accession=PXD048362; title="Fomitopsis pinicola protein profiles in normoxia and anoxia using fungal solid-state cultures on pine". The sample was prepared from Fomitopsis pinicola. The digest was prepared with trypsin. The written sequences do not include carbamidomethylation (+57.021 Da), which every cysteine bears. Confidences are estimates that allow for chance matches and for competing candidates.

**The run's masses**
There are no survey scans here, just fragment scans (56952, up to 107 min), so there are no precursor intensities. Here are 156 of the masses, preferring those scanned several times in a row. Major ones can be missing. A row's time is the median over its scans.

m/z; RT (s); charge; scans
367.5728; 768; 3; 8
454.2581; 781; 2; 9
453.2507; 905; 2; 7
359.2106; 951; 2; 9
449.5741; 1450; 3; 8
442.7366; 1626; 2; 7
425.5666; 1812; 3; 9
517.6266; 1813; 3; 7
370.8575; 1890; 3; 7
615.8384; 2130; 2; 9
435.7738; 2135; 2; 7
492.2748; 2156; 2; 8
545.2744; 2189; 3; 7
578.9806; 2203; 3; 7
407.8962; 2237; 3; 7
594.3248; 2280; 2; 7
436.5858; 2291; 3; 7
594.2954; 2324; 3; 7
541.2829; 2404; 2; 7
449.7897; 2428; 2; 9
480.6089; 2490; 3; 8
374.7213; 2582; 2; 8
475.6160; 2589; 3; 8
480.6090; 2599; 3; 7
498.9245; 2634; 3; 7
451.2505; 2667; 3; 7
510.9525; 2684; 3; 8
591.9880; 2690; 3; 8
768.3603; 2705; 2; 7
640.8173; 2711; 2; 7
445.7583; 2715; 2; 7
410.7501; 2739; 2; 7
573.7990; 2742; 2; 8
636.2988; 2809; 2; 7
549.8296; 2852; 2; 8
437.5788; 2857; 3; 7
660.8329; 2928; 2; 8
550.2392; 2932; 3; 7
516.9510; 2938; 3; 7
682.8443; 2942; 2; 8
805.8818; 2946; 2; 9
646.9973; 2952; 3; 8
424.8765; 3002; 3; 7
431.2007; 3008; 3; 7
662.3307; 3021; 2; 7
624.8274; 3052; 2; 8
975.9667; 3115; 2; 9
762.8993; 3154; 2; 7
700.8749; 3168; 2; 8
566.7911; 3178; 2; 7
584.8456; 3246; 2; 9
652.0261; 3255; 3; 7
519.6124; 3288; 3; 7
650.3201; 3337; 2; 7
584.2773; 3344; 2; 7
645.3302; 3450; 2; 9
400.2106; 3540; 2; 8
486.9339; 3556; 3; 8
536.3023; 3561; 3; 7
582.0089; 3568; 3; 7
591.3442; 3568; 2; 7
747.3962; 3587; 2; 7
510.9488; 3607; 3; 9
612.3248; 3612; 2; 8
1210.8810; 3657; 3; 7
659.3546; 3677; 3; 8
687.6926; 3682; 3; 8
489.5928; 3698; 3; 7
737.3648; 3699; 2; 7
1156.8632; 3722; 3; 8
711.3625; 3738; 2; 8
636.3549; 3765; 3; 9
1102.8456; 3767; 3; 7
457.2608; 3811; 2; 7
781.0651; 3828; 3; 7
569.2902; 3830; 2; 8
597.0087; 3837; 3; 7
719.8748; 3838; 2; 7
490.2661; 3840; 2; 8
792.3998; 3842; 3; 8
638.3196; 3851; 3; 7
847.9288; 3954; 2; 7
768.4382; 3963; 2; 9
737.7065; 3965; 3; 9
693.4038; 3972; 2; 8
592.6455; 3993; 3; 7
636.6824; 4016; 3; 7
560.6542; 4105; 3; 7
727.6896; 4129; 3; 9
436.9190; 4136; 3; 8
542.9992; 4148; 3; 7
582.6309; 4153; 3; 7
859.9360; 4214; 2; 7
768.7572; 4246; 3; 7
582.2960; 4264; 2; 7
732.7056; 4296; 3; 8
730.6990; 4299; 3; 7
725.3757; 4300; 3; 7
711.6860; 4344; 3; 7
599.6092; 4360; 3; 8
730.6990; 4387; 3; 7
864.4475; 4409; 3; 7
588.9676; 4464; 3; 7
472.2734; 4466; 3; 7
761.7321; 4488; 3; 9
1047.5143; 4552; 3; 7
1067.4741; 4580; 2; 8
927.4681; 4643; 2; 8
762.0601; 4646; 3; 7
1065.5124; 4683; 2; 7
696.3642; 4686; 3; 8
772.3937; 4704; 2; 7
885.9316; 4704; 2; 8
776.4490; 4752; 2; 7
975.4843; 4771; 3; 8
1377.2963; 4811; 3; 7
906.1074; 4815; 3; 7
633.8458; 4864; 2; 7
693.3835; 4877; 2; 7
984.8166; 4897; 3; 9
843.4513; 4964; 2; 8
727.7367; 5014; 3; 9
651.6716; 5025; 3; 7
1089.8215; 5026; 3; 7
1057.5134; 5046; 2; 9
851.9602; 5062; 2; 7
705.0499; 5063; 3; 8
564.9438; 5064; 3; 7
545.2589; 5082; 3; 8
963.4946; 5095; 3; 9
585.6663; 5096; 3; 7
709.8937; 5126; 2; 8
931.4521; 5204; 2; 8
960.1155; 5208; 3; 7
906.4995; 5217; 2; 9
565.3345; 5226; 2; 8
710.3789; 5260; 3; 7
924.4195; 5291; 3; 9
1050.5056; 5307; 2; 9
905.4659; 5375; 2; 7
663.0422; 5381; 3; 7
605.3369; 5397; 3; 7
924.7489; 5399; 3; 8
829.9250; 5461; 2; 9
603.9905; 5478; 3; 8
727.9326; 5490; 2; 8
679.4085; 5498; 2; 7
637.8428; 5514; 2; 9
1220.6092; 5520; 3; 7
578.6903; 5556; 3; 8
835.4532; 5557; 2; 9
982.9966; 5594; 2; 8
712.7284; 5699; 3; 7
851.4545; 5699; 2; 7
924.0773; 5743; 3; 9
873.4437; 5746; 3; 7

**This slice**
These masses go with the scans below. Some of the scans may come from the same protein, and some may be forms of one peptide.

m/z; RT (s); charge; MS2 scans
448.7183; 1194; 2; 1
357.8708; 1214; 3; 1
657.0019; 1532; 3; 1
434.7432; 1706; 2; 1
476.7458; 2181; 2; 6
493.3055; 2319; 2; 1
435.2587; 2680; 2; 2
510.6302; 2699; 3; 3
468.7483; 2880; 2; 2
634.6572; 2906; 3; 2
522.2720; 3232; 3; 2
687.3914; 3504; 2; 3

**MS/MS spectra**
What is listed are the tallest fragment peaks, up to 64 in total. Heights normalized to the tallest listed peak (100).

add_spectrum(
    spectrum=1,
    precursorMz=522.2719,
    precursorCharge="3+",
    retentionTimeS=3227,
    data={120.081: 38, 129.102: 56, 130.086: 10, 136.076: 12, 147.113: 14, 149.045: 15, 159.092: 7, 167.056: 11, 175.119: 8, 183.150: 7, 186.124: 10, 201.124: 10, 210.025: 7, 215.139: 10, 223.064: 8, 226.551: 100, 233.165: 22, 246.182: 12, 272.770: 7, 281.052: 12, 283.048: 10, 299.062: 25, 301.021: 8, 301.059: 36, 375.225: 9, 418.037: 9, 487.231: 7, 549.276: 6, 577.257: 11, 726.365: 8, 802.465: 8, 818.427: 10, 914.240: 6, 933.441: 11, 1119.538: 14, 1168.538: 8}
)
Possible identities:
#1 LFGKWDTQDVEVK - 99%
Protein: Small ribosomal subunit protein uS7 domain-containing protein (FOMPIDRAFT_1022768, S8ECD5, Fomitopsis schrenkii)
Fragment assignments: 120.08 (Imm-F), 129.10 (y1-H2O+), 130.09 (y1-NH3+), 147.11 (y1+), 159.09 (Imm-W), 233.17 (a2+), 246.18 (y2+), 375.23 (y3+), 487.23 (int(GKWD)), 726.37 (y12++), 818.43 (y7+), 1119.54 (y9+)

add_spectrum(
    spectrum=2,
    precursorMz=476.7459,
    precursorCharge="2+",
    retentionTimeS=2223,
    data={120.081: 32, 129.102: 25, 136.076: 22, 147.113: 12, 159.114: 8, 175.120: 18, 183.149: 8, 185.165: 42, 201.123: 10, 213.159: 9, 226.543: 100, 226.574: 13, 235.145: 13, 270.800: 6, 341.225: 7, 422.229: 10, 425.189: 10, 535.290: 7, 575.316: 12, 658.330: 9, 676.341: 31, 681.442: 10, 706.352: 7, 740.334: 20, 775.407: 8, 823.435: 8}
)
Possible identities:
#1 LVDSLMM(ox)K - 45%
#2 LVDSLM(ox)MK - 40%
Protein: Small ribosomal subunit protein uS7 domain-containing protein (FOMPIDRAFT_1022768, S8ECD5, Fomitopsis schrenkii)
Fragment assignments, assuming the first: 129.10 (y1-H2O+), 147.11 (y1+), 185.17 (a2+), 213.16 (b2+), 425.19 (y3+), 740.33 (y6+), 775.41 (y7-CH4SO+)

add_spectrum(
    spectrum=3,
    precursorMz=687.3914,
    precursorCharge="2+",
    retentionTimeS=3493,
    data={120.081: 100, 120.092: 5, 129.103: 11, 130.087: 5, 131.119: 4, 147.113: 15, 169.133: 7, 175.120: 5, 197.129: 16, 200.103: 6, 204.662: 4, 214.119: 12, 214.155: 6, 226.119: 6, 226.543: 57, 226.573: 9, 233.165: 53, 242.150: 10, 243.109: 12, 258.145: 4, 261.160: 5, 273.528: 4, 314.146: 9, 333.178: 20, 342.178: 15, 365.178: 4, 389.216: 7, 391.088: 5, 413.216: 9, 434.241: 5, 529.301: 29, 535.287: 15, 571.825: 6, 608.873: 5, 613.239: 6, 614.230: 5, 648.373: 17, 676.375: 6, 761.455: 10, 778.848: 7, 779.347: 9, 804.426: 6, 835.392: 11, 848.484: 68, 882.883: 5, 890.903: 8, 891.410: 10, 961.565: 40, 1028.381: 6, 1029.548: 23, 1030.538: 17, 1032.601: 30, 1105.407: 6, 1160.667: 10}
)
Possible identities:
#1 VNQAISLLTTGTR - 99%
Protein: Small ribosomal subunit protein uS7 domain-containing protein (FOMPIDRAFT_1022768, S8ECD5, Fomitopsis schrenkii)
Fragment assignments: 175.12 (y1+), 214.12 (b2+), 314.15 (int(NQA)), 342.18 (b3+), 413.22 (b4+), 434.24 (y4+), 535.29 (y5+), 571.83 (y11-H2O++), 648.37 (y6+), 761.46 (y7+), 848.48 (y8+), 961.57 (y9+), 1032.60 (y10+), 1160.67 (y11+)
Likely also present: FLQLCDDHPQQFPVGEK (3+), giving 147.11 (y1+), 261.16 (b2+), 333.18 (y3+), 529.30 (y5+), 804.43 (y7+), 1029.55 (y9+)

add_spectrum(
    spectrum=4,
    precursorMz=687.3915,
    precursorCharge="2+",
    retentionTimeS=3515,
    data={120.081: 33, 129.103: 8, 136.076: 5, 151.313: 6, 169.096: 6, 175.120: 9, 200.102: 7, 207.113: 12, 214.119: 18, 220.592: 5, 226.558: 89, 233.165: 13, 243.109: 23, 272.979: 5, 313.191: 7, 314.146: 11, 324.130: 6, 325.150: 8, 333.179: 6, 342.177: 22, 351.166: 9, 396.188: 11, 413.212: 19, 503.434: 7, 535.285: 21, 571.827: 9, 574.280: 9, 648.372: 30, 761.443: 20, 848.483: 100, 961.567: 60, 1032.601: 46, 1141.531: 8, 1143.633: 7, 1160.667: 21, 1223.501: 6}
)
Same precursor as scan 3 and at about the same time. Shared peaks include scan 3's y1+, y5+, y6+, y7+, y8+, y9+, y10+ and y11+.
Possible identities:
#1 VNQAISLLTTGTR - 99%
Protein: Small ribosomal subunit protein uS7 domain-containing protein (FOMPIDRAFT_1022768, S8ECD5, Fomitopsis schrenkii)
Fragment assignments: 175.12 (y1+), 200.10 (int(QA)), 214.12 (b2+), 243.11 (int(NQ)), 314.15 (int(NQA)), 325.15 (b3-NH3+), 342.18 (b3+), 396.19 (b4-NH3+), 413.21 (b4+), 535.29 (y5+), 571.83 (y11-H2O++), 648.37 (y6+), 761.44 (y7+), 848.48 (y8+), 961.57 (y9+), 1032.60 (y10+), 1143.63 (y11-NH3+), 1160.67 (y11+)

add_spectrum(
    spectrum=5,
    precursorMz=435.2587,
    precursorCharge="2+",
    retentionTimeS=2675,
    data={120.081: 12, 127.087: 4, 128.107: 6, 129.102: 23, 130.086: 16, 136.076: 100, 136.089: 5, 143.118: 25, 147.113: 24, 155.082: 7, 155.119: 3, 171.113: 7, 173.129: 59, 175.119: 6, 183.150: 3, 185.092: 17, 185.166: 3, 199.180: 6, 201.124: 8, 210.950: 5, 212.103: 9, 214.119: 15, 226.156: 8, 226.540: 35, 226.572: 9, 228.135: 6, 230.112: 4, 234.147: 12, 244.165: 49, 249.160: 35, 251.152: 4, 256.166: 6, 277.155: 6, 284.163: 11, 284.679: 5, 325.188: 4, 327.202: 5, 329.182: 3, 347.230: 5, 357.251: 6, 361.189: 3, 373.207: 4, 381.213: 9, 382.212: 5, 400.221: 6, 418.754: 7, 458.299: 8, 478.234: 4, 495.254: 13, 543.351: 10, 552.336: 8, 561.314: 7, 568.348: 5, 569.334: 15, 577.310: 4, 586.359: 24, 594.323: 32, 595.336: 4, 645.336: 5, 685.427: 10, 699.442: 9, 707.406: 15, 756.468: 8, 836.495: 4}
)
Possible identities:
#1 (ac)-AAVQTLPK - 99%
Protein: Small ribosomal subunit protein uS7 domain-containing protein (FOMPIDRAFT_1022768, S8ECD5, Fomitopsis schrenkii)
Fragment assignments: 129.10 (y1-H2O+), 130.09 (y1-NH3+), 147.11 (y1+), 185.09 (b2+), 226.16 (y2-H2O+), 244.17 (y2+), 256.17 (a3+), 284.16 (b3+), 284.68 (y5-H2O++), 329.18 (int(VQT)), 357.25 (y3+), 400.22 (int(AVQT)), 458.30 (y4+), 495.25 (b5-H2O+), 568.35 (y5-H2O+), 569.33 (y5-NH3+), 586.36 (y5+), 685.43 (y6+), 756.47 (y7+)

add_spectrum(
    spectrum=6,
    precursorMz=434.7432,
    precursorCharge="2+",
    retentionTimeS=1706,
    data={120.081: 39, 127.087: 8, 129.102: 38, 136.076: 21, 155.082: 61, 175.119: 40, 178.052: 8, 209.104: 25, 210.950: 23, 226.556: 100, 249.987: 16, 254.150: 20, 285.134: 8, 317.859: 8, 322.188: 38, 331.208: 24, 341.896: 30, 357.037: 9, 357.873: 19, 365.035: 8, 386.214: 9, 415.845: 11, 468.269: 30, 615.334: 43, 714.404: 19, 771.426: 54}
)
Possible identities:
#1 PGVFHGVR - 99%
Protein: Tryptophan synthase (FOMPIDRAFT_1022172, S8G197, Fomitopsis schrenkii)
Fragment assignments: 120.08 (Imm-F), 127.09 (a2+), 155.08 (b2+), 175.12 (y1+), 254.15 (b3+), 285.13 (int(FH)), 331.21 (y3+), 386.21 (y7++), 468.27 (y4+), 615.33 (y5+), 714.40 (y6+), 771.43 (y7+)

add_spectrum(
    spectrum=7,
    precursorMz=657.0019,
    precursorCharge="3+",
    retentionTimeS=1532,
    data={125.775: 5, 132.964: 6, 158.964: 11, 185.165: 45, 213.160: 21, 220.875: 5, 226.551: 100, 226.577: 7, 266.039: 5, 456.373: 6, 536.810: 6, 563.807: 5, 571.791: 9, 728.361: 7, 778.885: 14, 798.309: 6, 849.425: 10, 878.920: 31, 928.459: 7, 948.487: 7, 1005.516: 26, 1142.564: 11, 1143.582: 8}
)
Possible identities:
#1 IVAETGAGQHGVATATVCAR - 90%
Protein: Tryptophan synthase (FOMPIDRAFT_1022172, S8G197, Fomitopsis schrenkii)
Fragment assignments: 185.17 (a2+), 213.16 (b2+), 571.79 (y11++), 728.36 (y15++), 778.89 (y16++), 849.43 (y8+), 878.92 (y18++), 928.46 (y19++), 948.49 (y9+), 1005.52 (y10+), 1142.56 (y11+)

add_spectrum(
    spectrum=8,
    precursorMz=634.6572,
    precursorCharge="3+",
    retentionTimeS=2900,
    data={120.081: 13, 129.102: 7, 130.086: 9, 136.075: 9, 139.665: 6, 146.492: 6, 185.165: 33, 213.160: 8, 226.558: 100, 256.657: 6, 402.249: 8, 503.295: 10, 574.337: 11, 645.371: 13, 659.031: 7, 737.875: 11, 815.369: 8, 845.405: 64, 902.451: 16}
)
Possible identities:
#1 VISELRDADEEAATLNR - 90%
Protein: UNC-45/Cro1/She4 central domain-containing protein (FOMPIDRAFT_158901, S8G748, Fomitopsis schrenkii)
Fragment assignments: 185.17 (a2+), 213.16 (b2+), 402.25 (y3+), 503.30 (y4+), 574.34 (y5+), 645.37 (y6+), 845.41 (y15++)

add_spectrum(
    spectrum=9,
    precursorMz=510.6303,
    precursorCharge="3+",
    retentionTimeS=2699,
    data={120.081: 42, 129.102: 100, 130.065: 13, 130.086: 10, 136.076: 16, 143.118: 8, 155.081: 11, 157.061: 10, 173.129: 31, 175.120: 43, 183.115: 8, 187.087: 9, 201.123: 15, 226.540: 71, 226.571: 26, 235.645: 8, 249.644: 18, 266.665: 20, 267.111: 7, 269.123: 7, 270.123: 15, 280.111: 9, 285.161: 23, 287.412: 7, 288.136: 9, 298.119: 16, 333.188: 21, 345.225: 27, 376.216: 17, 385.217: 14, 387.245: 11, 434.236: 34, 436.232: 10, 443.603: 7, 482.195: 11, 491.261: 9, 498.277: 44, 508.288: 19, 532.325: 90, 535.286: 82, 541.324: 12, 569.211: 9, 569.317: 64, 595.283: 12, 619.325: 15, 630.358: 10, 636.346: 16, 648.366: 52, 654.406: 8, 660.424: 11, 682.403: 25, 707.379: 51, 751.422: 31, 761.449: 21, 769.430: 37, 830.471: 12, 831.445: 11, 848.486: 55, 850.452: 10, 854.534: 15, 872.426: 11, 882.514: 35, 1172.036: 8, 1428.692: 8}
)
Compared with scan 4, the neutral mass is about 156.10 Da heavier. The peaks in common include that scan's y1+, y5+, y6+, y7+ and y8+. Moved by the same mass: scan 4's b3+ to 498.28 (b4+ here), b4+ to 569.32 (b5+ here).
Possible identities:
#1 RVNQAISLLTTGTR - 99%
Protein: Small ribosomal subunit protein uS7 domain-containing protein (FOMPIDRAFT_1022768, S8ECD5, Fomitopsis schrenkii)
Fragment assignments: 120.08 (b2-NH3++), 173.13 (int(IS-CO)), 175.12 (y1+), 183.12 (int(IS-H2O)), 201.12 (int(IS)), 249.64 (b4++), 285.16 (b5++), 333.19 (y3+), 376.22 (b7-H2O++), 385.22 (b7++), 434.24 (y4+), 498.28 (b4+), 508.29 (y10-NH3++), 535.29 (y5+), 541.32 (a5+), 569.32 (b5+), 630.36 (y6-H2O+), 648.37 (y6+), 654.41 (a6+), 682.40 (b6+), 751.42 (b7-H2O+), 761.45 (y7+), 769.43 (b7+), 830.47 (y8-H2O+), 831.45 (y8-NH3+), 848.49 (y8+), 882.51 (b8+)
Likely also present: TNHEIYLKPFLR (3+), giving 482.20 (b4+), 532.33 (y4+), 595.28 (b5+), 660.42 (y5+)

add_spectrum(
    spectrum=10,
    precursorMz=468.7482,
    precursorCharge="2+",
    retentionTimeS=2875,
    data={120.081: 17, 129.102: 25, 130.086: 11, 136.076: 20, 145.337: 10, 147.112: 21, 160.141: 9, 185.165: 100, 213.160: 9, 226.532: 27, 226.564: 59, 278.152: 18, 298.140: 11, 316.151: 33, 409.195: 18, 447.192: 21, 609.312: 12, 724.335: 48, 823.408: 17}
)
Possible identities:
#1 LVDSLMMK - 99%
Protein: Small ribosomal subunit protein uS7 domain-containing protein (FOMPIDRAFT_1022768, S8ECD5, Fomitopsis schrenkii)
Fragment assignments: 129.10 (y1-H2O+), 130.09 (y1-NH3+), 147.11 (y1+), 185.17 (a2+), 213.16 (b2+), 278.15 (y2+), 298.14 (int(DSL-H2O)), 316.15 (int(DSL)), 409.20 (y3+), 447.19 (int(DSLM)), 609.31 (y5+), 724.34 (y6+), 823.41 (y7+)

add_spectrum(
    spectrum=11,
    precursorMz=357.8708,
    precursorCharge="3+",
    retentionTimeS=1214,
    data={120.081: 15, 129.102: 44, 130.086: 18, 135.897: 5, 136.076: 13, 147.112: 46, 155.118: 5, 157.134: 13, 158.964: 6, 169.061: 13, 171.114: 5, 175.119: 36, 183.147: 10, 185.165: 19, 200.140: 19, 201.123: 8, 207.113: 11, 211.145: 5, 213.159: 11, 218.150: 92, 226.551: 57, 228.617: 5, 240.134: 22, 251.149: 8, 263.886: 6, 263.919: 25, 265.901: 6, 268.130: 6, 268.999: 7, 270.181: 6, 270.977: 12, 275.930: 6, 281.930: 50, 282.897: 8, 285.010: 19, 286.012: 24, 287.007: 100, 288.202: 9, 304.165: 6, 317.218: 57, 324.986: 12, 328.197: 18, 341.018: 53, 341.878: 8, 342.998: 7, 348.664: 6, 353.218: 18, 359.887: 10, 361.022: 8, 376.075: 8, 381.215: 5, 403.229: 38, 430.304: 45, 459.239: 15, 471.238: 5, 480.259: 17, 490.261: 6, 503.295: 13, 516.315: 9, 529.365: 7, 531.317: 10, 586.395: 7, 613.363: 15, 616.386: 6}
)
Possible identities:
#1 KAQMPIVER - 90%
Protein: Small ribosomal subunit protein uS7 domain-containing protein (FOMPIDRAFT_1022768, S8ECD5, Fomitopsis schrenkii)
Fragment assignments: 175.12 (y1+), 200.14 (b2+), 304.17 (y2+), 328.20 (b3+), 403.23 (y3+), 459.24 (b4+), 516.32 (y4+), 613.36 (y5+)

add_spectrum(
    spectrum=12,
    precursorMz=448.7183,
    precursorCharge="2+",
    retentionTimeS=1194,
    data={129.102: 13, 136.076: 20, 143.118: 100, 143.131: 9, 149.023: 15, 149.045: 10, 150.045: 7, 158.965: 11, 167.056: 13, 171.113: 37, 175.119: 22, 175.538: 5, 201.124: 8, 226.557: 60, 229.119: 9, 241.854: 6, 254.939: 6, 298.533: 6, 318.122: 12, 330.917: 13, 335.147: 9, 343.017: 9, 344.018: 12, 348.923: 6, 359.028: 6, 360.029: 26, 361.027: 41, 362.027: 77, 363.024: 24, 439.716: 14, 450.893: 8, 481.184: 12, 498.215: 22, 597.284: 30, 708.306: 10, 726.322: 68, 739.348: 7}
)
Possible identities:
#1 AVEVYCR - 99%
Protein: Tryptophan synthase (FOMPIDRAFT_1022172, S8G197, Fomitopsis schrenkii)
Fragment assignments: 136.08 (Imm-Y), 143.12 (a2+), 171.11 (b2+), 175.12 (y1+), 201.12 (int(VE-CO)), 229.12 (int(VE)), 318.12 (y2-NH3+), 335.15 (y2+), 439.72 (prec-H2O++), 481.18 (y3-NH3+), 498.22 (y3+), 597.28 (y4+), 708.31 (y5-H2O+), 726.32 (y5+)

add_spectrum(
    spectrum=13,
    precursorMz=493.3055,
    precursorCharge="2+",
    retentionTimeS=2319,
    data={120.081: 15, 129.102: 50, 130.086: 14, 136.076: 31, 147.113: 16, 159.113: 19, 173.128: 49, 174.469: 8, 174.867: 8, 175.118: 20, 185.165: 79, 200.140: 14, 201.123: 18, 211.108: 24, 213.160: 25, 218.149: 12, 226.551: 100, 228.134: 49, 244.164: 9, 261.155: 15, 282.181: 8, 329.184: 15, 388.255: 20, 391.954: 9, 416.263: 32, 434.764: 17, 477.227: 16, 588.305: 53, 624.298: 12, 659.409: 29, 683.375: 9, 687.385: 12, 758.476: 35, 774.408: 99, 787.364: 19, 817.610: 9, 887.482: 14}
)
Possible identities:
#1 VQVSAIGIAK - 99%
Protein: UNC-45/Cro1/She4 central domain-containing protein (FOMPIDRAFT_158901, S8G748, Fomitopsis schrenkii)
Fragment assignments: 129.10 (y1-H2O+), 130.09 (y1-NH3+), 147.11 (y1+), 200.14 (a2+), 201.12 (y2-NH3+), 211.11 (b2-NH3+), 218.15 (y2+), 228.13 (b2+), 329.18 (int(SAIG)), 388.26 (y4+), 434.76 (y9-H2O++), 659.41 (y7+), 758.48 (y8+)
Likely also present: SLYFTDGGK (2+), giving 261.16 (y3+), 477.23 (y5+), 624.30 (y6+), 787.36 (y7+)

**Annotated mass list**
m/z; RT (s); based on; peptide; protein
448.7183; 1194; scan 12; AVEVYCR; Tryptophan synthase (S8G197)
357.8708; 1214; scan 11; KAQMPIVER; Small ribosomal subunit protein uS7 domain-containing protein (S8ECD5)
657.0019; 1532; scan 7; IVAETGAGQHGVATATVCAR; Tryptophan synthase (S8G197)
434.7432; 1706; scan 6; PGVFHGVR; Tryptophan synthase (S8G197)
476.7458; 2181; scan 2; LVDSLMM(ox)K (site uncertain); Small ribosomal subunit protein uS7 domain-containing protein (S8ECD5)
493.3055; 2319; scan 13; VQVSAIGIAK; UNC-45/Cro1/She4 central domain-containing protein (S8G748)
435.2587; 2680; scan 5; (ac)-AAVQTLPK; Small ribosomal subunit protein uS7 domain-containing protein (S8ECD5)
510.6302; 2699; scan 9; RVNQAISLLTTGTR; Small ribosomal subunit protein uS7 domain-containing protein (S8ECD5)
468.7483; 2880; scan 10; LVDSLMMK; Small ribosomal subunit protein uS7 domain-containing protein (S8ECD5)
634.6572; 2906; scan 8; VISELRDADEEAATLNR; UNC-45/Cro1/She4 central domain-containing protein (S8G748)
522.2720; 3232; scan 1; LFGKWDTQDVEVK; Small ribosomal subunit protein uS7 domain-containing protein (S8ECD5)
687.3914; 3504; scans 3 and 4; VNQAISLLTTGTR; Small ribosomal subunit protein uS7 domain-containing protein (S8ECD5)

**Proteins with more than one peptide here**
- Scans 1, 2, 3, 4, 5, 9, 10 and 11: 6 peptides of Small ribosomal subunit protein uS7 domain-containing protein (FOMPIDRAFT_1022768, S8ECD5, Fomitopsis schrenkii). These scans cover residues 2-9, 20-32, 62-78 and 145-158 of its 203 residues.
- Scans 6, 7 and 12: 3 peptides of Tryptophan synthase (FOMPIDRAFT_1022172, S8G197, Fomitopsis schrenkii). These scans cover residues 197-203, 343-362 and 513-520 of its 641 residues.
- Scans 8 and 13: 2 peptides of UNC-45/Cro1/She4 central domain-containing protein (FOMPIDRAFT_158901, S8G748, Fomitopsis schrenkii). These scans cover residues 127-143 and 404-413 of its 653 residues.